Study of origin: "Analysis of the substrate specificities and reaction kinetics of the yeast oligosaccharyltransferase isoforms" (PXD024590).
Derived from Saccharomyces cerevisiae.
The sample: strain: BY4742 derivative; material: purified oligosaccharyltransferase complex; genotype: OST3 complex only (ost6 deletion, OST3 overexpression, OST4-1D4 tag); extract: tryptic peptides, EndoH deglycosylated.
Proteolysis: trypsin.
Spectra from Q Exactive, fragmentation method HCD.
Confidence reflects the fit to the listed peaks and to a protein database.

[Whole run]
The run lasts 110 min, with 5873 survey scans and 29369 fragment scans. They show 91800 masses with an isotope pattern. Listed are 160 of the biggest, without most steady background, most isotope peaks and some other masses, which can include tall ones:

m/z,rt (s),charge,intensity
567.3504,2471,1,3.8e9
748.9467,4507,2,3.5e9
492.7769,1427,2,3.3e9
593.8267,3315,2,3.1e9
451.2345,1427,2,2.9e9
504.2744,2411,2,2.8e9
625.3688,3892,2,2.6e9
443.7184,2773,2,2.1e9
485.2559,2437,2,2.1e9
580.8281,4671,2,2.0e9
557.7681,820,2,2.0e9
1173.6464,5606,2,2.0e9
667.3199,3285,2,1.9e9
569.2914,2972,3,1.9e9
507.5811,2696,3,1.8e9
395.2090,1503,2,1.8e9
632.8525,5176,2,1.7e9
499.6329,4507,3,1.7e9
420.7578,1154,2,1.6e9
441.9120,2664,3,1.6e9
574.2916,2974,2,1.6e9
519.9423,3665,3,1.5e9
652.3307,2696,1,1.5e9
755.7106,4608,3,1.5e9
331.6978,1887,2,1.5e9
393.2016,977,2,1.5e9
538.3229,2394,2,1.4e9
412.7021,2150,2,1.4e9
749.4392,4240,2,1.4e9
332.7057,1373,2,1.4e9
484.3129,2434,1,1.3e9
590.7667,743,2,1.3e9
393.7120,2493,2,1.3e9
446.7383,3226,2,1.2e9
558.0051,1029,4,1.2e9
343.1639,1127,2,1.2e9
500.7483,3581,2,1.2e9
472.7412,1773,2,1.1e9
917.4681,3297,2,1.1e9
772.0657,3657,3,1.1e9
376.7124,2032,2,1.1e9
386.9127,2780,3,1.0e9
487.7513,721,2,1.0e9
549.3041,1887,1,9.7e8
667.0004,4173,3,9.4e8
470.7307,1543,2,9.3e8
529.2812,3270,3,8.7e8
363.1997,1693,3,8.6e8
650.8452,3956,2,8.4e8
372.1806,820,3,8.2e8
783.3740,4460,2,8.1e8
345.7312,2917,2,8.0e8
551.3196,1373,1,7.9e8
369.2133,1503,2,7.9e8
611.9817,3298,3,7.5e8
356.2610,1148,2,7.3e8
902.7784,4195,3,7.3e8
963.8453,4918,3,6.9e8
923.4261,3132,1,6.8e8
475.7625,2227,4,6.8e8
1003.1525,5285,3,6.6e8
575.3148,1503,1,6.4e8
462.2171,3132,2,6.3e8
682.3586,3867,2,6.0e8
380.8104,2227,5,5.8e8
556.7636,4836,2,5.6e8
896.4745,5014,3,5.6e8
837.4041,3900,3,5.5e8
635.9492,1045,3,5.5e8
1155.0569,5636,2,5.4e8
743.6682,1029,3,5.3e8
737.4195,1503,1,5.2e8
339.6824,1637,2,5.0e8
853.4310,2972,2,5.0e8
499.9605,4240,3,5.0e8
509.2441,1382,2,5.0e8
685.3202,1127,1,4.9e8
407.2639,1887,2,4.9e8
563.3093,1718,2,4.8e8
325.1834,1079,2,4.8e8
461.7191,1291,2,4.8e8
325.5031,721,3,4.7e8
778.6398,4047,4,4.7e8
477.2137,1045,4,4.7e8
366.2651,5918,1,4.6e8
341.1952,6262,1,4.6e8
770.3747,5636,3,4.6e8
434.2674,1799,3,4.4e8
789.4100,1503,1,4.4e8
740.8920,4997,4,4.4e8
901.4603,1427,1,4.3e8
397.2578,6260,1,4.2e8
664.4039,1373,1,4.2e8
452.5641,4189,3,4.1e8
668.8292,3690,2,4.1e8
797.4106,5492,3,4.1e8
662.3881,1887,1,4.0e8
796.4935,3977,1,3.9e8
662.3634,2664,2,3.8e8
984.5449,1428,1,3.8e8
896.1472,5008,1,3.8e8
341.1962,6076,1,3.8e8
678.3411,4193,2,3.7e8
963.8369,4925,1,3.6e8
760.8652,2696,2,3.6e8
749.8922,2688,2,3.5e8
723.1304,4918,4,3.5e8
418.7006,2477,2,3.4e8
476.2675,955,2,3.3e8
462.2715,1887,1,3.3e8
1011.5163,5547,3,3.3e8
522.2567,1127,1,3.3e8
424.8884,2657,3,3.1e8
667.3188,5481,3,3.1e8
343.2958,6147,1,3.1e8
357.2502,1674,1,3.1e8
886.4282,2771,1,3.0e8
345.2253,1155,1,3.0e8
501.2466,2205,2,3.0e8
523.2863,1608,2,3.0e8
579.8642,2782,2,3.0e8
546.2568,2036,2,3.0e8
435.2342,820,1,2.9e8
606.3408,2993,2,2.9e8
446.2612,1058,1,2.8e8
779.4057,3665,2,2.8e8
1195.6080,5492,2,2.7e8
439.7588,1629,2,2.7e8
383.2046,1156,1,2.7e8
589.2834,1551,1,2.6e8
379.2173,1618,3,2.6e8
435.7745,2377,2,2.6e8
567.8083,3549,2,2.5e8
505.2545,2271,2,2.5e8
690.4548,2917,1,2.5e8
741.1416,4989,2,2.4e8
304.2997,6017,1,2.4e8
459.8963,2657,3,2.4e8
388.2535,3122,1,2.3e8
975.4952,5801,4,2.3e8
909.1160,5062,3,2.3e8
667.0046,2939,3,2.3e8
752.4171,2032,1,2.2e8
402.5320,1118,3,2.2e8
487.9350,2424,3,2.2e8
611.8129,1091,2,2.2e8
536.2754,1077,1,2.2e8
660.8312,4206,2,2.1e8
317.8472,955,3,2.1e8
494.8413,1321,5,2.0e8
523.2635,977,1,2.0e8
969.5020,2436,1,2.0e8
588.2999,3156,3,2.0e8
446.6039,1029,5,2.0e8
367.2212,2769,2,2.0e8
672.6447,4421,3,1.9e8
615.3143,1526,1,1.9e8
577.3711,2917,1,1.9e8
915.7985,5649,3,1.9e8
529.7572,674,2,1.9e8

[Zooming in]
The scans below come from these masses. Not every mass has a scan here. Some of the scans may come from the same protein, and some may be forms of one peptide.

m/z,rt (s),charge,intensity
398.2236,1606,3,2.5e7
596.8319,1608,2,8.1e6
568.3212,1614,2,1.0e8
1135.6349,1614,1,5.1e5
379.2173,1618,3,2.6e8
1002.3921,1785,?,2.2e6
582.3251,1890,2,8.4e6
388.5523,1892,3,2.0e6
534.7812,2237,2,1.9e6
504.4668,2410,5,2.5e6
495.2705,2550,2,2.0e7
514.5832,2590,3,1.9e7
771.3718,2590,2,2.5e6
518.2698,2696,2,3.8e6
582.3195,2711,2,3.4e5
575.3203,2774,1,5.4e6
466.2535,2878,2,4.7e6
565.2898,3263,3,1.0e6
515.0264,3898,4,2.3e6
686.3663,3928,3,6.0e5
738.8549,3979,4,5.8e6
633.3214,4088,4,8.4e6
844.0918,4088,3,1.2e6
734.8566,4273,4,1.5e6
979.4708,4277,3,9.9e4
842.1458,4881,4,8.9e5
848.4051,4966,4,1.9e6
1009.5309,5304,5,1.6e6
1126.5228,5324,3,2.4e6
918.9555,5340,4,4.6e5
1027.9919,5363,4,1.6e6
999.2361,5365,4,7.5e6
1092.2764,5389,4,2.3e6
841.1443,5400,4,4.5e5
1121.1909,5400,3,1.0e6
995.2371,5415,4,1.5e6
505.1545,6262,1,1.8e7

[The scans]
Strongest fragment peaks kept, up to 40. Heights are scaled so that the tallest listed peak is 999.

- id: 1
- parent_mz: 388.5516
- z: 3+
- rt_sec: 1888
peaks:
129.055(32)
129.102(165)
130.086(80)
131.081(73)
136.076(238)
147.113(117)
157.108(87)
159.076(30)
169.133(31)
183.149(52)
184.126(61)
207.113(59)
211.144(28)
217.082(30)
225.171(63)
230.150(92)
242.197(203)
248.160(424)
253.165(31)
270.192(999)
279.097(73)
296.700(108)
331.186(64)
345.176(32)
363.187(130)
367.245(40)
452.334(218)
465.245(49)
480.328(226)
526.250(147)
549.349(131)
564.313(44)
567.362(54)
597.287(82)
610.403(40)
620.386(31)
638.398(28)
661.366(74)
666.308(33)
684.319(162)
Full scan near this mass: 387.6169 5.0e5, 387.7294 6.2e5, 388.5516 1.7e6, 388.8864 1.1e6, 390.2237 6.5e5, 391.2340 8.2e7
Ranked matches: {"RLPLSAYDTK": "very strong"}
Ion assignments:
ion	m/z
y1-H2O	129.102
y1-NH3	130.086
internal SA-CO	131.081
imm. Y	136.076
y1	147.113
internal SA	159.076
internal LP-CO	183.149
b3++	184.126
internal LP	211.144
internal DT	217.082
y2-H2O	230.150
a2	242.197
y2	248.160
b2-NH3	253.165
b2	270.192
internal YD	279.097
y3-H2O	345.176
y3	363.187
b3	367.245
a4	452.334
b4	480.328
y4	526.250
b5-H2O	549.349
b5	567.362
y5	597.287
a6	610.403
b6-H2O	620.386
b6	638.398
y6-H2O	666.308
y6	684.319

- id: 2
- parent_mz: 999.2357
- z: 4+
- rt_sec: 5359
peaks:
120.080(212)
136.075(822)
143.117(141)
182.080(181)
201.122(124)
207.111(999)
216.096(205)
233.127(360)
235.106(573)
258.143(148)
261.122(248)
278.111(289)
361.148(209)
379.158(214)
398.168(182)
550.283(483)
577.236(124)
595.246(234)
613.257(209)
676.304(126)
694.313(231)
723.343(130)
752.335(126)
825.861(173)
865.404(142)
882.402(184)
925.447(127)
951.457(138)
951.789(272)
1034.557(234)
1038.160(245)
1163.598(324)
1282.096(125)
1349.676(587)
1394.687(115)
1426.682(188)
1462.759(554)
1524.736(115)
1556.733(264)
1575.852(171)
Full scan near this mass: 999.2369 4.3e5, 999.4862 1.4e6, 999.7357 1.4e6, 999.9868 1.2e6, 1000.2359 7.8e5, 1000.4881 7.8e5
Ranked matches: {"SFYNTVGIPYPEHVGM(+15.99)SEEQHLLWETNRLPLSAY": "strong"}
Ion assignments:
ion	m/z
imm. F	120.080
imm. Y	136.075
y1	182.080
internal TV	201.122
a2	207.111
internal NT	216.096
internal PY-CO	233.127
b2	235.106
internal TVG	258.143
internal PY	261.122
internal YN	278.111
internal YNT-H2O	361.148
internal YNT	379.158
b3	398.168
y5	550.283
b5-H2O	595.246
b5	613.257
b6-H2O	694.313
internal PYPEHV	723.343
b8-NH3	865.404
y24+++	951.457
y24+++ isotope	951.789
y9	1034.557
y26+++	1038.160
y10	1163.598
y11	1349.676
y24-CH4SO++	1394.687
y24++	1426.682
y12	1462.759
y26-CH4SO++	1524.736
y26++	1556.733
y13	1575.852

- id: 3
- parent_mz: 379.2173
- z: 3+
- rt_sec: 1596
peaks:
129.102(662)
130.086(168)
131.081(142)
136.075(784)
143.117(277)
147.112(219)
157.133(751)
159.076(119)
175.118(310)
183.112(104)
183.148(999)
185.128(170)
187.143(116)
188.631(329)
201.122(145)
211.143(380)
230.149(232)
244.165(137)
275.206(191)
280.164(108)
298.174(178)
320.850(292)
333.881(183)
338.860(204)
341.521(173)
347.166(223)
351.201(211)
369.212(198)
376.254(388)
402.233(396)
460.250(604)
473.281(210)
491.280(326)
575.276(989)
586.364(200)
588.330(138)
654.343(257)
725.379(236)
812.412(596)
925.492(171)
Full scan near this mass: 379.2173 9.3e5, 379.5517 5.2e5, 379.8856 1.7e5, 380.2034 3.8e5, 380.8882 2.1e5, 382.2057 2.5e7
Ranked matches: {"LPLSAYDTKK": "very strong"}
Ion assignments:
ion	m/z
y1-H2O	129.102
y1-NH3	130.086
internal SA-CO	131.081
imm. Y	136.075
y1	147.112
internal SA	159.076
internal LS-H2O	183.112
a2	183.148
y3++	188.631
internal LS	201.122
b2	211.143
internal TK	230.149
y2	275.206
internal PLS-H2O	280.164
internal PLS	298.174
y9+++	341.521
internal PLSA	369.212
y3	376.254
y4	491.280
y5	654.343
y6	725.379
y7	812.412
y8	925.492

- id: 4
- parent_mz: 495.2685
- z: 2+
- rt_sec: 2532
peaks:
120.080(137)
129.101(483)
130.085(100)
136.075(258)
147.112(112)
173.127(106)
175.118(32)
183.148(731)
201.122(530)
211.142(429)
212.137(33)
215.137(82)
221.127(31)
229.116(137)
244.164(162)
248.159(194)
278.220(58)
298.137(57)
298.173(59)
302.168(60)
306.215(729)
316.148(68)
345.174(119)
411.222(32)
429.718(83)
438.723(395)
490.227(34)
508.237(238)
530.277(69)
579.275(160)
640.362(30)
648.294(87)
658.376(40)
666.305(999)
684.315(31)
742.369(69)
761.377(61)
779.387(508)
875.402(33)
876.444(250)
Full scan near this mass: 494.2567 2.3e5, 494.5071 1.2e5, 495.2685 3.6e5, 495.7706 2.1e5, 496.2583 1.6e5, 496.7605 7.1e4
Compared with scan 3, the neutral mass is about 146.11 Da lighter. The peaks in common include scan 3's b2 and y1. Moved by the same mass: scan 3's y4 to 345.174 (y3 here), y5 to 508.237 (y4 here), y6 to 579.275 (y5 here), y7 to 666.305 (y6 here), y8 to 779.387 (y7 here).
Ranked matches: {"LPLSAYD(-18.01)TK": "strong"}
Ion assignments:
ion	m/z
y1-H2O	129.101
y1-NH3	130.085
imm. Y	136.075
y1	147.112
internal LS-CO	173.127
a2	183.148
internal LS	201.122
b2	211.142
y2	248.159
internal PLS	298.173
b3-H2O	306.215
y3	345.174
y8-H2O++	429.718
y8++	438.723
y4-H2O	490.227
y4	508.237
y5	579.275
y6-H2O	648.294
y6	666.305
b7	742.369
y7-H2O	761.377
y7	779.387
y8	876.444

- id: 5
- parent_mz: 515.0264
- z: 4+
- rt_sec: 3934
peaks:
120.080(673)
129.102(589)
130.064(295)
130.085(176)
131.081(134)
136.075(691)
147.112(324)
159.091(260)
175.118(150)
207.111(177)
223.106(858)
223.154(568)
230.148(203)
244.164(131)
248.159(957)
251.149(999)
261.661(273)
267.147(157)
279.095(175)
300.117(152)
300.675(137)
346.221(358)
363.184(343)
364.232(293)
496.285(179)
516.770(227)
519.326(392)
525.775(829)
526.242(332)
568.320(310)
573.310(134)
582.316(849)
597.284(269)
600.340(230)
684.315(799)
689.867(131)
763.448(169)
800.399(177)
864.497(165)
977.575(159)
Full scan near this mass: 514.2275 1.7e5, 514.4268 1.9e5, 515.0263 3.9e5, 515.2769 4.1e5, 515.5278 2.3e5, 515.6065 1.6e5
Against scan 1, the neutral mass is about 893.44 Da heavier. Recurring here: that scan's y1, y2, y3, y4, y5 and y6.
Ranked matches: {"HLLWETNRLPLSAYDTK": "very strong"}
Ion assignments:
ion	m/z
y1-H2O	129.102
y1-NH3	130.085
imm. Y	136.075
y1	147.112
imm. W	159.091
a2	223.154
y2-H2O	230.148
y2	248.159
b2	251.149
internal YD	279.095
b3-H2O	346.221
y3	363.184
b3	364.232
b8-H2O++	516.770
b8++	525.775
y4	526.242
b9-H2O++	573.310
b9++	582.316
y5	597.284
y6	684.315
y12++	689.867

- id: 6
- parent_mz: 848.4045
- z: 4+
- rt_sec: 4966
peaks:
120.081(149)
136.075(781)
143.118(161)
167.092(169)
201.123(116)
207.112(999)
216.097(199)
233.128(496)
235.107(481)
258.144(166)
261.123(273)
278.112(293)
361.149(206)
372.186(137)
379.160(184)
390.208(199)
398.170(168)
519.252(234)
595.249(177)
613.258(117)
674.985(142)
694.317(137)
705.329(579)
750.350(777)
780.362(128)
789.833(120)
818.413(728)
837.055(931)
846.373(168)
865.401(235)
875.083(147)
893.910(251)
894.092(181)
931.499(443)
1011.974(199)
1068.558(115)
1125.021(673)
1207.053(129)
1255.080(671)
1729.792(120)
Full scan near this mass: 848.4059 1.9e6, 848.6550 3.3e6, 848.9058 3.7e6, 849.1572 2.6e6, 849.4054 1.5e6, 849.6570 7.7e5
Ranked matches: {"SFYNTVGIPYPEH(+57.02)VGMSEEQHLLWETNR": "very weak", "SFYNTVGIPYPEHVGMSEE(+57.02)QHLLWETNR": "very weak", "SFYNTVGIPYPEHVGMSE(+57.02)EQHLLWETNR": "very weak", "SFYNTVGIPYPEHVGM(+57.02)SEEQHLLWETNR": "very weak"}
These differ only in where the modification sits.
Ion assignments (top candidate):
ion	m/z
imm. F	120.081
imm. Y	136.075
internal TV	201.123
a2	207.112
internal NT	216.097
internal PY-CO	233.128
b2	235.107
internal TVG	258.144
internal PY	261.123
internal YN	278.112
internal YNT-H2O	361.149
internal NTVG	372.186
internal YNT	379.160
y3	390.208
b3	398.170
y4	519.252
b5-H2O	595.249
b5	613.258
y16+++	674.985
b6-H2O	694.317
y5	705.329
y18+++	750.350
internal PYPEH(+57.02)V	780.362
y6	818.413
y20+++	837.055
y14++	865.401
y7	931.499
y16++	1011.974
y8	1068.558
y18++	1125.021
y20++	1255.080
y14	1729.792

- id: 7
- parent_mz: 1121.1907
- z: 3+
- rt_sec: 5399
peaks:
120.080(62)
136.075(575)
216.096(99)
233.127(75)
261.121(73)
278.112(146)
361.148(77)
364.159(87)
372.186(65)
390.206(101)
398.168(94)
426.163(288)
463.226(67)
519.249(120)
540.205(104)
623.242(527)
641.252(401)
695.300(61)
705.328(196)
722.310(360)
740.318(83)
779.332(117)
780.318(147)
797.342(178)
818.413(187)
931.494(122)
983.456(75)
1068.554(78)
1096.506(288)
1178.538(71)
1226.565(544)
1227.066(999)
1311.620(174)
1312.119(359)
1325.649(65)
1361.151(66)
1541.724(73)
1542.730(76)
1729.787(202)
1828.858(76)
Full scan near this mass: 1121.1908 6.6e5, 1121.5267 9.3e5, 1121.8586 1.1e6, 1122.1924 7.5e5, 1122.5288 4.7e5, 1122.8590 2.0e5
Ranked matches: {"(+27.99)-SFYNTVGIPYPEHVGMSEEQHLLWETNR": "strong"}
Ion assignments:
ion	m/z
imm. F	120.080
imm. Y	136.075
internal NT	216.096
internal PY-CO	233.127
internal PY	261.121
internal YN	278.112
internal PEH	364.159
internal NTVG	372.186
y3	390.206
a3	398.168
b3	426.163
internal PEHV	463.226
y4	519.249
b4	540.205
b5-H2O	623.242
b5	641.252
y5	705.328
b6-H2O	722.310
b6	740.318
b7-H2O	779.332
b7-NH3	780.318
b7	797.342
y6	818.413
y7	931.494
y16++	983.456
y8	1068.554
y18++	1096.506
y20++	1226.565
y20++ isotope	1227.066
y22++	1311.620
y22++ isotope	1312.119
y10	1325.649
y23++	1361.151
y12	1541.724
y12 isotope	1542.730
y14	1729.787
y15	1828.858

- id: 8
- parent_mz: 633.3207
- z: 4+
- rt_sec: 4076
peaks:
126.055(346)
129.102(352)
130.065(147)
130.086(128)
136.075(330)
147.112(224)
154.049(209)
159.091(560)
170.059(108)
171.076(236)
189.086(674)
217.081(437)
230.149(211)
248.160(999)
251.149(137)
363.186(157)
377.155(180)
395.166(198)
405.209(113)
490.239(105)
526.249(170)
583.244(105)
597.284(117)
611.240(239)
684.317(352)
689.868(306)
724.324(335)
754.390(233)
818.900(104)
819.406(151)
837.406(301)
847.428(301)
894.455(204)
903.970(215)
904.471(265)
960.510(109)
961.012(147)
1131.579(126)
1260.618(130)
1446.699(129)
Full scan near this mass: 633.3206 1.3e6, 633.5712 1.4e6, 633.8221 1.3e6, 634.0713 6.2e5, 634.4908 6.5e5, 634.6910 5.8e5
Relative to scan 5, the neutral mass is about 473.18 Da heavier. The peaks in common include scan 5's y1, y2, y3, y4, y5, y6 and y12++. Moved by the same mass, divided by the ion's charge: scan 5's b2 to 724.324 (b6 here), b3 to 837.406 (b7 here), b9++ to 818.900 (b13++ here).
Ranked matches: {"SEEQHLLWETNRLPLSAYDTK": "very strong"}
Ion assignments:
ion	m/z
y1-H2O	129.102
y1-NH3	130.086
imm. Y	136.075
y1	147.112
imm. W	159.091
a2	189.086
b2	217.081
y2-H2O	230.149
y2	248.160
internal HL	251.149
y3	363.186
internal EQH-H2O	377.155
internal EQH	395.166
y4	526.249
a5	583.244
y5	597.284
b5	611.240
y6	684.317
y12++	689.868
b6	724.324
y13++	754.390
b13++	818.900
b13++ isotope	819.406
b7	837.406
y14++	847.428
y8	894.455
y15++	903.970
y15++ isotope	904.471
y16++	960.510
y16++ isotope	961.012

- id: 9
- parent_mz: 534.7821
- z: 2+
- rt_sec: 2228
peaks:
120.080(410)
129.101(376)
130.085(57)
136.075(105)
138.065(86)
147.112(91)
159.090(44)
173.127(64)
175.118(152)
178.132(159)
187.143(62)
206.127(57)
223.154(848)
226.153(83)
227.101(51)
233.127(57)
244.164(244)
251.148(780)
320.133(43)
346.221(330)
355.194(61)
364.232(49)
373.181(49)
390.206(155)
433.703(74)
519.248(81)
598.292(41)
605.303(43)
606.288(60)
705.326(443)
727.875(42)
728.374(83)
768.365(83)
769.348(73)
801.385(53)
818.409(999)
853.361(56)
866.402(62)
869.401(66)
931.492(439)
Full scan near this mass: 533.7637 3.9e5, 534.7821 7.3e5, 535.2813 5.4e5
Against scan 7, the neutral mass is about 2293.00 Da lighter. Recurring here: that scan's y3, y4, y5, y6 and y7.
Ranked matches: {"HLLWETNR": "very strong"}
Ion assignments:
ion	m/z
imm. W	159.090
y1	175.118
a2	223.154
b2	251.148
b3-H2O	346.221
b3	364.232
y3-NH3	373.181
y3	390.206
y4	519.248
y5	705.326
y6-NH3	801.385
y6	818.409
y7	931.492

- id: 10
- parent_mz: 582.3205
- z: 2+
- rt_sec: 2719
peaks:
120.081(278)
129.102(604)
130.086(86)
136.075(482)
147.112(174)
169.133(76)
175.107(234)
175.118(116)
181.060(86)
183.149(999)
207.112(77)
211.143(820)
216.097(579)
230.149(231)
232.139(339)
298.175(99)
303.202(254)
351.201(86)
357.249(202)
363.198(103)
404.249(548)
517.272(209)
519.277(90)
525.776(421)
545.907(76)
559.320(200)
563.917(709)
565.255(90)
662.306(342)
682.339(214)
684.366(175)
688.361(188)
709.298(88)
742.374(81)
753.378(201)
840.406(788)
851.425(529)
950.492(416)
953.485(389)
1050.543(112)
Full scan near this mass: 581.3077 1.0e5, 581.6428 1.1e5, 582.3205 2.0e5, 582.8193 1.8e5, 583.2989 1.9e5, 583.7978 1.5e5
Relative to scan 3, the neutral mass is about 28.00 Da heavier. Recurring here: scan 3's b2 and y1. Moved by the same mass: that scan's y2 to 303.202, y3 to 404.249, y4 to 519.277, y5 to 682.339, y6 to 753.378.
Ranked matches: {"LPLSAYDTK(+27.99)K": "moderate", "LPLSAYDT(+27.99)KK": "very weak"}
These differ only in where the modification sits.
Ion assignments (top candidate):
ion	m/z
y1-H2O	129.102
y1-NH3	130.086
imm. Y	136.075
y1	147.112
a2	183.149
b2	211.143
internal PLS	298.175
y2	303.202
y3	404.249
y4	519.277
y9++	525.776
y5	682.339
b7-H2O	742.374
y6	753.378
y7	840.406
y8	953.485
y9	1050.543

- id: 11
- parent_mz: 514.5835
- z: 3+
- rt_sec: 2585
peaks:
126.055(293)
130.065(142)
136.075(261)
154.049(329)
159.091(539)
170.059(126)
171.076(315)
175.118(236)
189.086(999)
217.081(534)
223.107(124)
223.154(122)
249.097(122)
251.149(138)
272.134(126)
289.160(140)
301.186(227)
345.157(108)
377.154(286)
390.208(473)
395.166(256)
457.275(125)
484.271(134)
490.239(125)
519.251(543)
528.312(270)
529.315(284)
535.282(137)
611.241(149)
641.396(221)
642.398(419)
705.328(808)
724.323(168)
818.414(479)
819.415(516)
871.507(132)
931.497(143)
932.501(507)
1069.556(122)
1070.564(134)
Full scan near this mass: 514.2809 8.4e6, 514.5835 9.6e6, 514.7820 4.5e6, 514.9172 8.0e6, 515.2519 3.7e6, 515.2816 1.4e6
Compared with scan 9, the neutral mass is about 473.18 Da heavier. Recurring here: scan 9's y1, y3, y4, y5, y6 and y7. Shifted by that mass: scan 9's b2 to 724.323 (b6 here).
Ranked matches: {"SEEQHLLWETNR": "very strong"}
Ion assignments:
ion	m/z
imm. W	159.091
y1	175.118
a2	189.086
b2	217.081
internal HL-CO	223.154
internal HL	251.149
y2-NH3	272.134
y2	289.160
internal EQH-H2O	377.154
y3	390.208
internal EQH	395.166
y4	519.251
b5	611.241
y5	705.328
b6	724.323
y6	818.414
y7	931.497

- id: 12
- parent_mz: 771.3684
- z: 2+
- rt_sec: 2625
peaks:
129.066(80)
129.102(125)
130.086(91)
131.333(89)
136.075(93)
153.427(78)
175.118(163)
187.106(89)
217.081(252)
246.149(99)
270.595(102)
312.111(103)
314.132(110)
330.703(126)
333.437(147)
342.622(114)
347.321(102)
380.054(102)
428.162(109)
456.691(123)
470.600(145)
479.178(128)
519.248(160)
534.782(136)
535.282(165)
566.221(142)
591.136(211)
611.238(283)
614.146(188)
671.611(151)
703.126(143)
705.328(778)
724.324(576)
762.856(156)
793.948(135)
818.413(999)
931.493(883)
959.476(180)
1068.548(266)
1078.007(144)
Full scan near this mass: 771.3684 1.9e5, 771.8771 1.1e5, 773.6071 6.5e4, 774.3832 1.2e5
Same neutral mass as scan 11, in a different charge state. The peaks in common include scan 11's b2, b5, b6, y1, y4, y5, y6 and y7.
Ranked matches: {"SEEQHLLWETNR": "very strong"}
Ion assignments:
ion	m/z
y1	175.118
b2	217.081
y4	519.248
y8++	534.782
y8++ isotope	535.282
b5	611.238
y5	705.328
b6	724.324
precursor-NH3++	762.856
y6	818.413
y7	931.493
y8	1068.548

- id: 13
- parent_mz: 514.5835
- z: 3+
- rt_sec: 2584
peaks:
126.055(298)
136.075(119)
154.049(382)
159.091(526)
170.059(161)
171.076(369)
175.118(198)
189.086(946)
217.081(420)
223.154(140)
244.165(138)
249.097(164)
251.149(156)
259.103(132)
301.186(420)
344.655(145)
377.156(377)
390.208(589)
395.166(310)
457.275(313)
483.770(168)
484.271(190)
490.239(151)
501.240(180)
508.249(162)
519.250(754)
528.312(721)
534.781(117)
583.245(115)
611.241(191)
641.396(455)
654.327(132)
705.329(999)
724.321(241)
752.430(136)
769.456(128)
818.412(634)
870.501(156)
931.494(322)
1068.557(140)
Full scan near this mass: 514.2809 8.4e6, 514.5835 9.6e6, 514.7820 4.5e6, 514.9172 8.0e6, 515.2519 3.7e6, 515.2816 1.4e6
The same precursor as scan 11 and at about the same time. Shared peaks include that scan's b5, b6, y1, y3, y4, y5, y6 and y7.
Ranked matches: {"SEEQHLLWETNR": "very strong"}
Ion assignments:
ion	m/z
imm. W	159.091
y1	175.118
a2	189.086
b2	217.081
internal HL-CO	223.154
internal HL	251.149
y5-NH3++	344.655
internal EQH-H2O	377.156
y3	390.208
internal EQH	395.166
y4-H2O	501.240
internal EQHL	508.249
y4	519.250
y8++	534.781
a5	583.245
b5	611.241
y10-H2O++	654.327
y5	705.329
b6	724.321
y6	818.412
y7	931.494
y8	1068.557

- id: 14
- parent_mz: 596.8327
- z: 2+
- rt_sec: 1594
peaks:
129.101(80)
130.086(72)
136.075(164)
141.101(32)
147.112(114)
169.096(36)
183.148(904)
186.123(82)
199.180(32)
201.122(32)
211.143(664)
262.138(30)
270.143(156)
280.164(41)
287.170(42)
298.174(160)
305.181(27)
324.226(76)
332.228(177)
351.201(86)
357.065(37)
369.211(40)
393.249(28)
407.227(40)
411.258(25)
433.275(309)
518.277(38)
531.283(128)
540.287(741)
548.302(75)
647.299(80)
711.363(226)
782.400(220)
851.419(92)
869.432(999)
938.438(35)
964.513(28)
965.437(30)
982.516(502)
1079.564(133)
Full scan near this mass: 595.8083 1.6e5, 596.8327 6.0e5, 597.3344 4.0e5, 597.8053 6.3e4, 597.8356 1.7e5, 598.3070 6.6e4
Against scan 3, the neutral mass is about 57.02 Da heavier. The peaks in common include scan 3's b2 and y1. Shifted by that mass: scan 3's y2 to 332.228, y3 to 433.275, y4 to 548.302, y5 to 711.363, y6 to 782.400.
Ranked matches: {"LPLSAYDTK(+57.02)K": "strong"}
Ion assignments:
ion	m/z
y1-H2O	129.101
y1-NH3	130.086
imm. Y	136.075
y1	147.112
a2	183.148
internal LS	201.122
b2	211.143
internal PLS-H2O	280.164
internal TK(+57.02)	287.170
internal PLS	298.174
b3	324.226
y2	332.228
internal PLSA	369.211
b4-H2O	393.249
b4	411.258
y3	433.275
y9++	540.287
y4	548.302
internal PLSAYD	647.299
y5	711.363
y6	782.400
y7-H2O	851.419
y7	869.432
y8-H2O	964.513
y8	982.516
y9	1079.564

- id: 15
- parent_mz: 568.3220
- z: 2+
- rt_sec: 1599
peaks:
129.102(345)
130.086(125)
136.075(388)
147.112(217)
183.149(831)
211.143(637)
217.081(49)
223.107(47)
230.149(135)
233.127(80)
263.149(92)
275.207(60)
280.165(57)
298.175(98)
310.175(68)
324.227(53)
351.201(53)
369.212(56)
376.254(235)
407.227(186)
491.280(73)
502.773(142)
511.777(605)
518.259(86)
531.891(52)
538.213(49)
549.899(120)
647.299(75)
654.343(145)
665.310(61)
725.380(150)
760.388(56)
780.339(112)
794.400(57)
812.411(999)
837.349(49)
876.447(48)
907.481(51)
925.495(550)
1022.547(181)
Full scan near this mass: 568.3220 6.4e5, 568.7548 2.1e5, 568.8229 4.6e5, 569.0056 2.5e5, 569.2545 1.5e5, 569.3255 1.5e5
Same neutral mass as scan 3, at another charge and at about the same time. Shared peaks include that scan's y1, y2, y3, y4, y5, y6, y7 and y8.
Ranked matches: {"LPLSAYDTKK": "very strong"}
Ion assignments:
ion	m/z
y1-H2O	129.102
y1-NH3	130.086
imm. Y	136.075
y1	147.112
a2	183.149
b2	211.143
internal DT	217.081
internal TK	230.149
y2	275.207
internal PLS-H2O	280.165
internal PLS	298.175
b3	324.227
internal PLSA	369.212
y3	376.254
y4	491.280
y9-H2O++	502.773
y9++	511.777
internal PLSAYD	647.299
y5	654.343
y6	725.380
b7	760.388
y7-H2O	794.400
y7	812.411
y8-H2O	907.481
y8	925.495
y9	1022.547

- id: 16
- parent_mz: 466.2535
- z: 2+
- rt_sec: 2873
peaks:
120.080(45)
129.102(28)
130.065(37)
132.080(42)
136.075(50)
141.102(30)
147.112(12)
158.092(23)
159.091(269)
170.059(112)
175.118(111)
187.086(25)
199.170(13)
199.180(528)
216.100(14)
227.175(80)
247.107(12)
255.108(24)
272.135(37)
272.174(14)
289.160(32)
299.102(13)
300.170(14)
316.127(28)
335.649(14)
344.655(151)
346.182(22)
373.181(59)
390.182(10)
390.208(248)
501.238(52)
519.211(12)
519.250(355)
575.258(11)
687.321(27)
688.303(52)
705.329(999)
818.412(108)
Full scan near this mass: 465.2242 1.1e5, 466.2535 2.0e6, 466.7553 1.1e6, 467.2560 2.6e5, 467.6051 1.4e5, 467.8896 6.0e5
Against scan 9, the neutral mass is about 137.06 Da lighter. The peaks in common include that scan's y1, y3, y4, y5 and y6. Moved by the same mass: that scan's b3 to 227.175 (b2 here).
Ranked matches: {"LLWETNR": "very strong"}
Ion assignments:
ion	m/z
y1-NH3	158.092
imm. W	159.091
y1	175.118
a2	199.180
b2	227.175
y2-NH3	272.135
internal LW-CO	272.174
y2	289.160
internal LW	300.170
internal WE	316.127
y5-NH3++	344.655
y3-NH3	373.181
y3	390.208
y4-H2O	501.238
y4	519.250
y5-H2O	687.321
y5-NH3	688.303
y5	705.329
y6	818.412

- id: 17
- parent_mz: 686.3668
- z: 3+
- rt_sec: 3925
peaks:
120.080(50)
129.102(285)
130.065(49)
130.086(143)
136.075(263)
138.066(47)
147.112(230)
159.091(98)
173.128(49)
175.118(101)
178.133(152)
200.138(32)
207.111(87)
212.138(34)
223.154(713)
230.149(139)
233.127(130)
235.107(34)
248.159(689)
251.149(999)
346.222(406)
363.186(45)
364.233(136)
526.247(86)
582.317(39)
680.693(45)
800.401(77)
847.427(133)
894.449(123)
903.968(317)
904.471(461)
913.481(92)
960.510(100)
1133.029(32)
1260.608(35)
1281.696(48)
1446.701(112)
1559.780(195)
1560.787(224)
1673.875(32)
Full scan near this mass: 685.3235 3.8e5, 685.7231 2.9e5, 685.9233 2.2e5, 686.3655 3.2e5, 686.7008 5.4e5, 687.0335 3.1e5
The same neutral mass as scan 5, in a different charge state and at about the same time. The peaks in common include scan 5's b2, b3, b9++, y1, y2, y3 and y4.
Ranked matches: {"HLLWETNRLPLSAYDTK": "very strong"}
Ion assignments:
ion	m/z
y1-H2O	129.102
y1-NH3	130.086
imm. Y	136.075
y1	147.112
imm. W	159.091
internal AY-CO	207.111
a2	223.154
y2-H2O	230.149
internal AY	235.107
y2	248.159
b2	251.149
b3-H2O	346.222
y3	363.186
b3	364.233
y4	526.247
b9++	582.317
precursor-NH3+++	680.693
y14++	847.427
b7	894.449
y15++	903.968
y15++ isotope	904.471
y16++	960.510

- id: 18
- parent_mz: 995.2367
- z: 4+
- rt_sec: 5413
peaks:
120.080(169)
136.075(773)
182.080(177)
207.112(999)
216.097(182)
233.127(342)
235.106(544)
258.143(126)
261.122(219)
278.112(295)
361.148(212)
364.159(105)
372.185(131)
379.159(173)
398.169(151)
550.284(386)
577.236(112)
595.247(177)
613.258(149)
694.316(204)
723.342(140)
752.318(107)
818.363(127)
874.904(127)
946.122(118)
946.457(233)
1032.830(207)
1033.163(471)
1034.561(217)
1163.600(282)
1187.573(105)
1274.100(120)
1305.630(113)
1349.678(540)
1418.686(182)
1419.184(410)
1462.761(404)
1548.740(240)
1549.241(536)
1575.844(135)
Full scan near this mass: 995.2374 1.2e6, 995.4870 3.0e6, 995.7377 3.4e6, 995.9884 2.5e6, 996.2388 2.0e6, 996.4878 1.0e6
Against scan 2, the neutral mass is about 16.00 Da lighter. Shared peaks include scan 2's b5, y1, y5, y9, y10, y11, y12 and y13. Shifted by that mass, divided by the ion's charge: that scan's y24++ to 1418.686, y24+++ to 946.122, y26++ to 1548.740, y26+++ to 1032.830.
Ranked matches: {"SFYNTVGIPYPEHVGMSEEQHLLWETNRLPLSAY": "strong"}
Ion assignments:
ion	m/z
imm. F	120.080
imm. Y	136.075
y1	182.080
a2	207.112
internal NT	216.097
internal PY-CO	233.127
b2	235.106
internal TVG	258.143
internal PY	261.122
internal YN	278.112
internal YNT-H2O	361.148
internal PEH	364.159
internal NTVG	372.185
internal YNT	379.159
b3	398.169
y5	550.284
b5-H2O	595.247
b5	613.258
b6-H2O	694.316
internal PYPEHV	723.342
b7-NH3	752.318
y24+++	946.122
y24+++ isotope	946.457
y26+++	1032.830
y26+++ isotope	1033.163
y9	1034.561
y10	1163.600
y20++	1187.573
y22++	1305.630
y11	1349.678
y24++	1418.686
y24++ isotope	1419.184
y12	1462.761
y26++	1548.740
y26++ isotope	1549.241
y13	1575.844

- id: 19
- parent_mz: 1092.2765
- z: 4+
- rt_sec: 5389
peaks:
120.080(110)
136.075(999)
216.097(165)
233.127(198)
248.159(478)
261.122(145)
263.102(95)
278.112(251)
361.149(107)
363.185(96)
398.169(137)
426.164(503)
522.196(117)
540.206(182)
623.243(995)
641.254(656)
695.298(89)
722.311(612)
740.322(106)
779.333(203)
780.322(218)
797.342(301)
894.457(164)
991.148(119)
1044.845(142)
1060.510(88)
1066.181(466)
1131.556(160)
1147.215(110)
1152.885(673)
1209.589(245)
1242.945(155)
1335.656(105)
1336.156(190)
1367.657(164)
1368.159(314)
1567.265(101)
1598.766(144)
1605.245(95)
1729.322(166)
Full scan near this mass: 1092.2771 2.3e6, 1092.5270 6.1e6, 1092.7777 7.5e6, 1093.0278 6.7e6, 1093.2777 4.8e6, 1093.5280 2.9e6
Ranked matches: {"(+27.99)-SFYNTVGIPYPEHVGM(+15.99)SEEQHLLWETNRLPLSAYDTK": "weak"}
Ion assignments:
ion	m/z
imm. F	120.080
imm. Y	136.075
internal NT	216.097
internal PY-CO	233.127
y2	248.159
internal PY	261.122
b2	263.102
internal YN	278.112
y3	363.185
a3	398.169
b3	426.164
b4-H2O	522.196
b4	540.206
b5-H2O	623.243
b5	641.254
b6-H2O	722.311
b6	740.322
b7-H2O	779.333
b7-NH3	780.322
b7	797.342
y8	894.457
y27+++	1066.181
y29+++	1152.885
y31+++	1209.589
y23-CH4SO++	1335.656
y23-CH4SO++ isotope	1336.156
y23++	1367.657
y23++ isotope	1368.159
y27++	1598.766

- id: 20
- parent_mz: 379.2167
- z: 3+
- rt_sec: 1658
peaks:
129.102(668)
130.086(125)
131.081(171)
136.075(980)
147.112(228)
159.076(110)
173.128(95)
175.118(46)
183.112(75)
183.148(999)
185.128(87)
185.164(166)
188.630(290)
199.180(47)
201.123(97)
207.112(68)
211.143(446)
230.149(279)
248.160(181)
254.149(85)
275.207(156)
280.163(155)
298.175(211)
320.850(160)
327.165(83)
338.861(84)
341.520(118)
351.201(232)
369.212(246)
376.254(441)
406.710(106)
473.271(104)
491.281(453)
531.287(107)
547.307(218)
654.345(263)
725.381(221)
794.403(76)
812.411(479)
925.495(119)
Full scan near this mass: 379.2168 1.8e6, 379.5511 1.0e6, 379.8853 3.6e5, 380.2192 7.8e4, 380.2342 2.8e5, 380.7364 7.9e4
Same neutral mass as scan 15, at another charge. Shared peaks include that scan's y1, y2, y3, y4, y5, y6, y7 and y8.
Ranked matches: {"LPLSAYDTKK": "very strong"}
Ion assignments:
ion	m/z
y1-H2O	129.102
y1-NH3	130.086
internal SA-CO	131.081
imm. Y	136.075
y1	147.112
internal SA	159.076
internal LS-CO	173.128
internal LS-H2O	183.112
a2	183.148
y3++	188.630
internal LS	201.123
b2	211.143
internal TK	230.149
y2	275.207
internal PLS-H2O	280.163
internal PLS	298.175
y9+++	341.520
internal PLSA	369.212
y3	376.254
y7++	406.710
y4-H2O	473.271
y4	491.281
y5	654.345
y6	725.381
y7-H2O	794.403
y7	812.411
y8	925.495

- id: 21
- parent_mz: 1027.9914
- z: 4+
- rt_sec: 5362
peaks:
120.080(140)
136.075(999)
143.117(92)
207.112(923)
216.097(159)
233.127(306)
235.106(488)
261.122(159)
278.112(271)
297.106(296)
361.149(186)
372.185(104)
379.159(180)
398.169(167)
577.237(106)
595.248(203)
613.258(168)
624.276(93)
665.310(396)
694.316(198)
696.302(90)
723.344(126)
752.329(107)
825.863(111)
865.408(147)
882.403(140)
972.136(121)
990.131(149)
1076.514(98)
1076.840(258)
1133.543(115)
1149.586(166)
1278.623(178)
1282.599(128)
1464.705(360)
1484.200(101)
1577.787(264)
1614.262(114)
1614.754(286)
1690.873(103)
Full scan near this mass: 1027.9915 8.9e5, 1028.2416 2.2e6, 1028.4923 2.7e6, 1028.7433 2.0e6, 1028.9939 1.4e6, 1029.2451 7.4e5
Compared with scan 2, the neutral mass is about 115.02 Da heavier. Shared peaks include that scan's b2, b3 and b5. Shifted by that mass: scan 2's y1 to 297.106 (y2 here), y5 to 665.310 (y6 here), y9 to 1149.586 (y10 here), y10 to 1278.623 (y11 here), y11 to 1464.705 (y12 here).
Ranked matches: {"SFYNTVGIPYPEHVGM(+15.99)SEEQHLLWETNRLPLSAYD": "strong"}
Ion assignments:
ion	m/z
imm. F	120.080
imm. Y	136.075
a2	207.112
internal NT	216.097
internal PY-CO	233.127
b2	235.106
internal PY	261.122
internal YN	278.112
y2	297.106
internal YNT-H2O	361.149
internal NTVG	372.185
internal YNT	379.159
b3	398.169
b5-H2O	595.248
b5	613.258
internal PYPEH	624.276
y6	665.310
b6-H2O	694.316
internal PYPEHV	723.344
b8-NH3	865.408
y10	1149.586
y11	1278.623
y12	1464.705
y25++	1484.200
y13	1577.787
y27++	1614.262
y27++ isotope	1614.754
y14	1690.873

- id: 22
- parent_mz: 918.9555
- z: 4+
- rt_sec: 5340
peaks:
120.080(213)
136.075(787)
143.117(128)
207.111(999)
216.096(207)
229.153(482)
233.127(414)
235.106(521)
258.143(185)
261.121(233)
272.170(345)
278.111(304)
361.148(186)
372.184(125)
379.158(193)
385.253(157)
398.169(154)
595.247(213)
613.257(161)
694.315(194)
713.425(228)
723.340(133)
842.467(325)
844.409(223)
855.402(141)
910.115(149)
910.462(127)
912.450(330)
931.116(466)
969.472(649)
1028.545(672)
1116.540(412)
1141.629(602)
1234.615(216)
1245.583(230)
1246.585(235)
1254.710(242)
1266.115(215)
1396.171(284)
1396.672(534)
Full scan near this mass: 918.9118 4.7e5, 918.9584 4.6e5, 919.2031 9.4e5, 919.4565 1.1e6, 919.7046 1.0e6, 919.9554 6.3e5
Against scan 2, the neutral mass is about 321.12 Da lighter. Shared peaks include that scan's b2, b3 and b5. Shifted by that mass: scan 2's y9 to 713.425 (y6 here), y10 to 842.467 (y7 here), y11 to 1028.545 (y8 here), y12 to 1141.629 (y9 here), y13 to 1254.710 (y10 here).
Ranked matches: {"SFYNTVGIPYPEHVGM(+15.99)SEEQHLLWETNRLPL": "strong"}
Ion assignments:
ion	m/z
imm. F	120.080
imm. Y	136.075
a2	207.111
internal NT	216.096
y2	229.153
internal PY-CO	233.127
b2	235.106
internal TVG	258.143
internal PY	261.121
internal YN	278.111
internal YNT-H2O	361.148
internal NTVG	372.184
internal YNT	379.158
b3	398.169
b5-H2O	595.247
b5	613.257
b6-H2O	694.315
y6	713.425
internal PYPEHV	723.340
y7	842.467
y21+++	844.409
y23+++	931.116
y8	1028.545
y9	1141.629
y10	1254.710
y21++	1266.115
y23++	1396.171
y23++ isotope	1396.672

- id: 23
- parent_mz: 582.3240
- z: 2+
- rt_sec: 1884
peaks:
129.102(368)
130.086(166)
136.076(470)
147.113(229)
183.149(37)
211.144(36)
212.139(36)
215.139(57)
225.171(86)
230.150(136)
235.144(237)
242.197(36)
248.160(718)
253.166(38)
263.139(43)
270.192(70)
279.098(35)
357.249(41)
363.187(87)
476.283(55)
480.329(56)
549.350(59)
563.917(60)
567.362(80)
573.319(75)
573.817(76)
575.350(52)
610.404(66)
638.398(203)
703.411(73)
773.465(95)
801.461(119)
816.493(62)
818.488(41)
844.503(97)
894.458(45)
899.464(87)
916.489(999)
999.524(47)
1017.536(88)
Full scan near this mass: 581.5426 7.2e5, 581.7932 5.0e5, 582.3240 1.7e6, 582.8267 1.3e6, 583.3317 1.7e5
Same neutral mass as scan 1, at another charge and at about the same time. Recurring here: scan 1's b2, b4, b5, b6, y1, y2 and y3.
Ranked matches: {"RLPLSAYDTK": "very strong"}
Ion assignments:
ion	m/z
y1-H2O	129.102
y1-NH3	130.086
imm. Y	136.076
y1	147.113
internal LP-CO	183.149
internal LP	211.144
y2-H2O	230.150
a2	242.197
y2	248.160
b2-NH3	253.166
b2	270.192
internal YD	279.098
y3	363.187
b4	480.329
b5-H2O	549.350
b5	567.362
precursor-H2O++	573.319
precursor-H2O++ isotope	573.817
a6	610.404
b6	638.398
a7	773.465
b7	801.461
y8	894.458
b8-NH3	899.464
b8	916.489
b9-H2O	999.524
b9	1017.536

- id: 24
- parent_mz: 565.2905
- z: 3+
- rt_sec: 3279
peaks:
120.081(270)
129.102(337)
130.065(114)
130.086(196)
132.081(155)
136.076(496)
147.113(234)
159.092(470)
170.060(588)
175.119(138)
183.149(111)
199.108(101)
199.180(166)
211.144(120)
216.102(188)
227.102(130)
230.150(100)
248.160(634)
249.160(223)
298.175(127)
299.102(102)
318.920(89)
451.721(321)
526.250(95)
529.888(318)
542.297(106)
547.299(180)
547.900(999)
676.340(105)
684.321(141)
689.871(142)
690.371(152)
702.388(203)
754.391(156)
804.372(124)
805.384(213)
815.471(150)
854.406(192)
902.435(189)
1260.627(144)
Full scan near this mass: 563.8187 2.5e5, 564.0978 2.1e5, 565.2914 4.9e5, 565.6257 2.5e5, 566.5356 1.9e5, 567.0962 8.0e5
Against scan 5, the neutral mass is about 363.23 Da lighter. The peaks in common include that scan's y1, y2, y4, y6 and y12++.
Ranked matches: {"WETNRLPLSAYDTK": "strong"}
Ion assignments:
ion	m/z
y1-H2O	129.102
y1-NH3	130.086
imm. Y	136.076
y1	147.113
imm. W	159.092
y2-H2O	230.150
y2	248.160
internal PLS	298.175
y4	526.250
y6	684.321
y12++	689.871
y12++ isotope	690.371
y13++	754.391

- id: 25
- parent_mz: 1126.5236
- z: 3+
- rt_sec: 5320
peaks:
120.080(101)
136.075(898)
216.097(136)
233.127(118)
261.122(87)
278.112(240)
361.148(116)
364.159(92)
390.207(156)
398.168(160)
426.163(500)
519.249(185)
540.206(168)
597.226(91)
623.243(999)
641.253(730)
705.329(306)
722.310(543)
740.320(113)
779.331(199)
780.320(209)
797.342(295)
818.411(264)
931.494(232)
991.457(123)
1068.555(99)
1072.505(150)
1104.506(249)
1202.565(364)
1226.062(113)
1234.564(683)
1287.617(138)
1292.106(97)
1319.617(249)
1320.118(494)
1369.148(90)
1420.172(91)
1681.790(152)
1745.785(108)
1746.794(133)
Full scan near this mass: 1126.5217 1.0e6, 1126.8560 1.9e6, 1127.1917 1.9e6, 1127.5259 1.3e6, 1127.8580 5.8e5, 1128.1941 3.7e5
Relative to scan 7, the neutral mass is about 16.00 Da heavier. The peaks in common include that scan's b6, b7, y3, y4, y5, y6, y7 and y8. Moved by the same mass, divided by the ion's charge: that scan's y14 to 1745.785, y16++ to 991.457, y18++ to 1104.506, y20++ to 1234.564, y22++ to 1319.617.
Ranked matches: {"(+27.99)-SFYNTVGIPYPEHVGM(+15.99)SEEQHLLWETNR": "strong"}
Ion assignments:
ion	m/z
imm. F	120.080
imm. Y	136.075
internal NT	216.097
internal PY-CO	233.127
internal PY	261.122
internal YN	278.112
internal PEH	364.159
y3	390.207
a3	398.168
b3	426.163
y4	519.249
b4	540.206
b5-H2O	623.243
b5	641.253
y5	705.329
b6-H2O	722.310
b6	740.320
b7-H2O	779.331
b7-NH3	780.320
b7	797.342
y6	818.411
y7	931.494
y16++	991.457
y8	1068.555
y18-CH4SO++	1072.505
y18++	1104.506
y20-CH4SO++	1202.565
y20++	1234.564
y22-CH4SO++	1287.617
y22++	1319.617
y22++ isotope	1320.118
y23++	1369.148
y14-CH4SO	1681.790
y14	1745.785
y14 isotope	1746.794

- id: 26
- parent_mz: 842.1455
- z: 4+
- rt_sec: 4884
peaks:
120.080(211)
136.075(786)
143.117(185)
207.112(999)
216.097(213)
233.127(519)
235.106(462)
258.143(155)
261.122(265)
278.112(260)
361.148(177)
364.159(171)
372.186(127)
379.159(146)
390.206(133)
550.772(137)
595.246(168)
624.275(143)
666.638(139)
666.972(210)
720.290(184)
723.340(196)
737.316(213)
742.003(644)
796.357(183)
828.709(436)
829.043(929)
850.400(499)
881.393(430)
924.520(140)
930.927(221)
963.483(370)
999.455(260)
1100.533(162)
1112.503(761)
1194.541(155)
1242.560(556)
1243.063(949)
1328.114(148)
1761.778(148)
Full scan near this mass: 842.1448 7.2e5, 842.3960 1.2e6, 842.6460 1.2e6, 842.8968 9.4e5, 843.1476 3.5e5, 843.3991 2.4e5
Ranked matches: {"SFYNTVGIPYPEHVGMSEEQHLLW(+31.99)ETNR": "weak"}
Ion assignments:
ion	m/z
imm. F	120.080
imm. Y	136.075
a2	207.112
internal NT	216.097
internal PY-CO	233.127
b2	235.106
internal TVG	258.143
internal PY	261.122
internal YN	278.112
internal YNT-H2O	361.148
internal PEH	364.159
internal NTVG	372.186
internal YNT	379.159
y3	390.206
y8++	550.772
b5-H2O	595.246
internal PYPEH	624.275
y16+++	666.638
y16+++ isotope	666.972
y5-NH3	720.290
internal PYPEHV	723.340
y5	737.316
y18+++	742.003
y19+++	796.357
y20+++	828.709
y20+++ isotope	829.043
y6	850.400
y14++	881.393
y15++	930.927
y7	963.483
y16++	999.455
y8	1100.533
y18++	1112.503
y20++	1242.560
y20++ isotope	1243.063
y14	1761.778

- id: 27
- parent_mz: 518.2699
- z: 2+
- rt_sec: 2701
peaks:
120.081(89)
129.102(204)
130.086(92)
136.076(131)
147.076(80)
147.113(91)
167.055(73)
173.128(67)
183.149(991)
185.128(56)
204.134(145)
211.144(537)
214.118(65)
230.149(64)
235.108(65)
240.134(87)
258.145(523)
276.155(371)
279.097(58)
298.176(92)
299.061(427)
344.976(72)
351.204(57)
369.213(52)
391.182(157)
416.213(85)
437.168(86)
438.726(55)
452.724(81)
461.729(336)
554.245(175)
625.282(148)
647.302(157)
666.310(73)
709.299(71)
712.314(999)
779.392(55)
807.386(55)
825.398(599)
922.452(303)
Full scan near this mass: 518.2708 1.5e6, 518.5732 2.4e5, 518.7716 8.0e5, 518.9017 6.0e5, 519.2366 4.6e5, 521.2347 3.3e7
Relative to scan 4, this peptide measures about 46.00 Da heavier. The peaks in common include that scan's b2 and y1. Shifted by that mass: scan 4's y3 to 391.182, y4 to 554.245, y5 to 625.282, y6 to 712.314, y7 to 825.398.
Ranked matches: {"LPLSAYDT(+27.99)K": "strong"}
Ion assignments:
ion	m/z
y1-H2O	129.102
y1-NH3	130.086
imm. Y	136.076
y1	147.113
a2	183.149
b2	211.144
internal AY	235.108
y2-H2O	258.145
y2	276.155
internal YD	279.097
internal PLS	298.176
internal PLSA	369.213
y3	391.182
internal SAYD	437.168
y8-H2O++	452.724
y8++	461.729
y4	554.245
y5	625.282
internal PLSAYD	647.302
y6	712.314
y7-H2O	807.386
y7	825.398
y8	922.452

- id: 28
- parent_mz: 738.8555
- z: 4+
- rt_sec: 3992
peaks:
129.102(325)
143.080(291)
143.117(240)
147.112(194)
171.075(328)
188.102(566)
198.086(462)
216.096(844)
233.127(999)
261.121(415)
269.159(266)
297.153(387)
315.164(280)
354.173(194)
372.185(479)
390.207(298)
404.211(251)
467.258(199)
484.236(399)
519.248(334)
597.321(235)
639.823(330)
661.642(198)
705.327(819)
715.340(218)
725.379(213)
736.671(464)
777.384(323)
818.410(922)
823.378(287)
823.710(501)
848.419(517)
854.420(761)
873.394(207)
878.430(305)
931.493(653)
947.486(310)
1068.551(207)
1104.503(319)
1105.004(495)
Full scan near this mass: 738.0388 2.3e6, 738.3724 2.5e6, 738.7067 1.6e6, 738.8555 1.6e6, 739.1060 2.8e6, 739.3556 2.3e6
Relative to scan 25, this peptide measures about 425.16 Da lighter. Recurring here: scan 25's y3, y4, y5, y6, y7, y8 and y18++. Shifted by that mass: scan 25's b5 to 216.096 (b2 here), b6 to 315.164 (b3 here), b7 to 372.185 (b4 here).
Ranked matches: {"NTVGIPYPEHVGM(+15.99)SEEQHLLWETNR": "very strong"}
Ion assignments:
ion	m/z
a2	188.102
b2-H2O	198.086
b2	216.096
internal PY-CO	233.127
internal PY	261.121
b3-H2O	297.153
b3	315.164
b4-H2O	354.173
b4	372.185
y3	390.207
b5-H2O	467.258
y4	519.248
y5	705.327
y18+++	736.671
y6	818.410
y20+++	823.378
y20+++ isotope	823.710
y14++	873.394
y7	931.493
y8	1068.551
y18++	1104.503
y18++ isotope	1105.004

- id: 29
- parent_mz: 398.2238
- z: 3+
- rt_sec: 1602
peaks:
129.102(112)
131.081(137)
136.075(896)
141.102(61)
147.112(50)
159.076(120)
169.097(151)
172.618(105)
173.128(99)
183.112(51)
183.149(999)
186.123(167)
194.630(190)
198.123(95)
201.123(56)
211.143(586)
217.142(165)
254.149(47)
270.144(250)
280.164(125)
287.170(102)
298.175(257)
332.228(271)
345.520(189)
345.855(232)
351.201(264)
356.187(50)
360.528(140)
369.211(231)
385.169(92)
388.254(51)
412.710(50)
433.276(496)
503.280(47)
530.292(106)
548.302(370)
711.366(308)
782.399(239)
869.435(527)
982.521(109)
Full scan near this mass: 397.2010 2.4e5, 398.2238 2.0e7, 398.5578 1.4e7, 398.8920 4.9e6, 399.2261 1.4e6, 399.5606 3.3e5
Same neutral mass as scan 14, at another charge and at about the same time. Shared peaks include scan 14's y1, y2, y3, y4, y5, y6, y7 and y8.
Ranked matches: {"LPLSAYDTK(+57.02)K": "strong"}
Ion assignments:
ion	m/z
y1-H2O	129.102
internal SA-CO	131.081
imm. Y	136.075
y1	147.112
internal SA	159.076
internal LS-CO	173.128
internal LS-H2O	183.112
a2	183.149
internal LS	201.123
b2	211.143
y3++	217.142
internal PLS-H2O	280.164
internal TK(+57.02)	287.170
internal PLS	298.175
y2	332.228
y5++	356.187
y9+++	360.528
internal PLSA	369.211
y3	433.276
y4-H2O	530.292
y4	548.302
y5	711.366
y6	782.399
y7	869.435
y8	982.521

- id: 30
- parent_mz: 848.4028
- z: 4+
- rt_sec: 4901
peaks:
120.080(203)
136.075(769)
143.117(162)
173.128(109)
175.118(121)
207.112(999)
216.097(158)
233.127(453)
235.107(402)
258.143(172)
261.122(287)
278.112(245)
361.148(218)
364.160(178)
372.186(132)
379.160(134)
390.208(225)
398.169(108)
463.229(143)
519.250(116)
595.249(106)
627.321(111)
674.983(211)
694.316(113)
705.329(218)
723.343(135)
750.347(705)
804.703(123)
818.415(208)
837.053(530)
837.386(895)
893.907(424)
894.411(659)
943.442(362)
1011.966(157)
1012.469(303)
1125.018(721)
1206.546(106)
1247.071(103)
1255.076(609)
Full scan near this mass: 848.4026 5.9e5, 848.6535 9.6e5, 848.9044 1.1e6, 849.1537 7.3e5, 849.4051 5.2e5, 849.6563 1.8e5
Relative to scan 7, the neutral mass is about 29.03 Da heavier. Shared peaks include that scan's y3, y4, y5 and y6.
Ranked matches: {"SFYNTVGIPYPEHVGMSEEQH(+57.02)LLWETNR": "weak"}
Ion assignments:
ion	m/z
imm. F	120.080
imm. Y	136.075
y1	175.118
a2	207.112
internal NT	216.097
internal PY-CO	233.127
b2	235.107
internal TVG	258.143
internal PY	261.122
internal YN	278.112
internal YNT-H2O	361.148
internal PEH	364.160
internal NTVG	372.186
internal YNT	379.160
y3	390.208
b3	398.169
internal PEHV	463.229
y4	519.250
b5-H2O	595.249
y9++	627.321
y16+++	674.983
b6-H2O	694.316
y5	705.329
internal PYPEHV	723.343
y18+++	750.347
y19+++	804.703
y6	818.415
y20+++	837.053
y20+++ isotope	837.386
y14++	893.907
y14++ isotope	894.411
y15++	943.442
y16++	1011.966
y16++ isotope	1012.469
y18++	1125.018
y19++	1206.546
y20++	1255.076

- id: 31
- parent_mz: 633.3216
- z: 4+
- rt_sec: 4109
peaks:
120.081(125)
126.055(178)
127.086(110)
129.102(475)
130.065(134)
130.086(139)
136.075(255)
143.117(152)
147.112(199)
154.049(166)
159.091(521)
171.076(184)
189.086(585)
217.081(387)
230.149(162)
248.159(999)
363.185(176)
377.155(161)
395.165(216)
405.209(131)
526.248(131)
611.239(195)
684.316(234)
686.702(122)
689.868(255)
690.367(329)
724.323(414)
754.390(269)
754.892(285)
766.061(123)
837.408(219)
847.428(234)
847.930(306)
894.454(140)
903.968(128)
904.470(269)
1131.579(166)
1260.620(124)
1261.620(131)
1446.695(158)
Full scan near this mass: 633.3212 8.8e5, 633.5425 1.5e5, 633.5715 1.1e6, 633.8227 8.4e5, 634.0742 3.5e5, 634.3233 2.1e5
The same precursor as scan 8. Recurring here: that scan's y3, y4, y6, y8, y12++, y13++, y14++ and y15++.
Ranked matches: {"SEEQHLLWETNRLPLSAYDTK": "very strong"}
Ion assignments:
ion	m/z
y1-H2O	129.102
y1-NH3	130.086
imm. Y	136.075
y1	147.112
imm. W	159.091
a2	189.086
b2	217.081
y2-H2O	230.149
y2	248.159
y3	363.185
internal EQH-H2O	377.155
internal EQH	395.165
y4	526.248
b5	611.239
y6	684.316
y12++	689.868
y12++ isotope	690.367
b6	724.323
y13++	754.390
y13++ isotope	754.892
b7	837.408
y14++	847.428
y14++ isotope	847.930
y8	894.454
y15++	903.968
y15++ isotope	904.470

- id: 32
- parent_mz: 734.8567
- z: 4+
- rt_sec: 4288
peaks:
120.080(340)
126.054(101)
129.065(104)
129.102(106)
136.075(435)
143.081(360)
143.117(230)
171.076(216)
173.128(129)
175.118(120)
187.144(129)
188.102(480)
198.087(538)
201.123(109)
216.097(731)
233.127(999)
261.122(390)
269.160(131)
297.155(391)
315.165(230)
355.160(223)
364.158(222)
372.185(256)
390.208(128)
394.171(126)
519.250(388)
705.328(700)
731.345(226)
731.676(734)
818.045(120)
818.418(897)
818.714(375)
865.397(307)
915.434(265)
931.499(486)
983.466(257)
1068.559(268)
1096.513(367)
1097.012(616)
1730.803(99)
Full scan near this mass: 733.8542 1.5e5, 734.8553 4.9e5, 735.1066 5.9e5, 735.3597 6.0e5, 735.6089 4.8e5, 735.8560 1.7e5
Compared with scan 28, this peptide measures about 16.00 Da lighter. The peaks in common include that scan's b3, b4, y3, y4, y5, y6, y7 and y8. Moved by the same mass, divided by the ion's charge: scan 28's y14++ to 865.397, y18++ to 1096.513, y18+++ to 731.345, y20+++ to 818.045.
Ranked matches: {"NTVGIPYPEHVGMSEEQHLLWETNR": "very strong"}
Ion assignments:
ion	m/z
imm. Y	136.075
internal TV-CO	173.128
y1	175.118
a2	188.102
b2-H2O	198.087
internal TV	201.123
b2	216.097
internal PY-CO	233.127
internal PY	261.122
b3-H2O	297.155
b3	315.165
b4-NH3	355.160
internal PEH	364.158
b4	372.185
y3	390.208
y4	519.250
y5	705.328
y18+++	731.345
y20+++	818.045
y6	818.418
y14++	865.397
y7	931.499
y16++	983.466
y8	1068.559
y18++	1096.513
y18++ isotope	1097.012

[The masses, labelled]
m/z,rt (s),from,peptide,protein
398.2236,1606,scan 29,LPLSAYDTK(+57.02)K,OST1
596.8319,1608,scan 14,LPLSAYDTK(+57.02)K,OST1
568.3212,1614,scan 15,LPLSAYDTKK,OST1
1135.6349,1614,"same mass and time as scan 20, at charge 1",LPLSAYDTKK,OST1
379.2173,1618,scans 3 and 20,LPLSAYDTKK,OST1
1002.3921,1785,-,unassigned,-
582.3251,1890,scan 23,RLPLSAYDTK,OST1
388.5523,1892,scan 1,RLPLSAYDTK,OST1
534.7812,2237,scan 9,HLLWETNR,OST1
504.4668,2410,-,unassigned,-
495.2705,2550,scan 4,LPLSAYD(-18.01)TK,OST1
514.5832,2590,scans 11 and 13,SEEQHLLWETNR,OST1
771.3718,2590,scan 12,SEEQHLLWETNR,OST1
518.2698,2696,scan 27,LPLSAYDT(+27.99)K,OST1
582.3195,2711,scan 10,LPLSAYDTK(+27.99)K (site uncertain),OST1
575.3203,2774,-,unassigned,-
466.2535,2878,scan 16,LLWETNR,OST1
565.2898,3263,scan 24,WETNRLPLSAYDTK,OST1
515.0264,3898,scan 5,HLLWETNRLPLSAYDTK,OST1
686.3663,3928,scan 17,HLLWETNRLPLSAYDTK,OST1
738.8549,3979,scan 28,NTVGIPYPEHVGM(+15.99)SEEQHLLWETNR,OST1
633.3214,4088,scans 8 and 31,SEEQHLLWETNRLPLSAYDTK,OST1
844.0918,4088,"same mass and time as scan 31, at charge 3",SEEQHLLWETNRLPLSAYDTK,OST1
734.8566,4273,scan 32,NTVGIPYPEHVGMSEEQHLLWETNR,OST1
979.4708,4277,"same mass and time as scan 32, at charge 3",NTVGIPYPEHVGMSEEQHLLWETNR,OST1
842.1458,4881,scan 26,SFYNTVGIPYPEHVGMSEEQHLLW(+31.99)ETNR (only a guess),"OST1, if the peptide is right"
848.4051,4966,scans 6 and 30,SFYNTVGIPYPEHVGMSEEQH(+57.02)LLWETNR (uncertain),"OST1, if the peptide is right"
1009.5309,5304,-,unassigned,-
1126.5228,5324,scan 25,(+27.99)-SFYNTVGIPYPEHVGM(+15.99)SEEQHLLWETNR,OST1
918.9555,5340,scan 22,SFYNTVGIPYPEHVGM(+15.99)SEEQHLLWETNRLPL,OST1
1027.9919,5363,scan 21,SFYNTVGIPYPEHVGM(+15.99)SEEQHLLWETNRLPLSAYD,OST1
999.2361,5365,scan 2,SFYNTVGIPYPEHVGM(+15.99)SEEQHLLWETNRLPLSAY,OST1
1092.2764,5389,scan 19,(+27.99)-SFYNTVGIPYPEHVGM(+15.99)SEEQHLLWETNRLPLSAYDTK (only a guess),"OST1, if the peptide is right"
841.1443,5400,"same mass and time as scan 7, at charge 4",(+27.99)-SFYNTVGIPYPEHVGMSEEQHLLWETNR,OST1
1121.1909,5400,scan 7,(+27.99)-SFYNTVGIPYPEHVGMSEEQHLLWETNR,OST1
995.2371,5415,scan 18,SFYNTVGIPYPEHVGMSEEQHLLWETNRLPLSAY,OST1
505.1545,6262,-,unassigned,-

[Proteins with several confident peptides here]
- Scans 1, 2, 3, 4, 5, 7, 8, 9, 10, 11, 12, 13, 14, 15, 16, 17, 18, 20, 21, 22, 23, 24, 25, 27, 28, 29, 31 and 32: 14 peptides of Dolichyl-diphosphooligosaccharide--protein glycosyltransferase subunit 1 (OST1, P41543). These scans cover residues 135-172 of its 476 residues. Scans 6, 19, 26 and 30 may belong here too.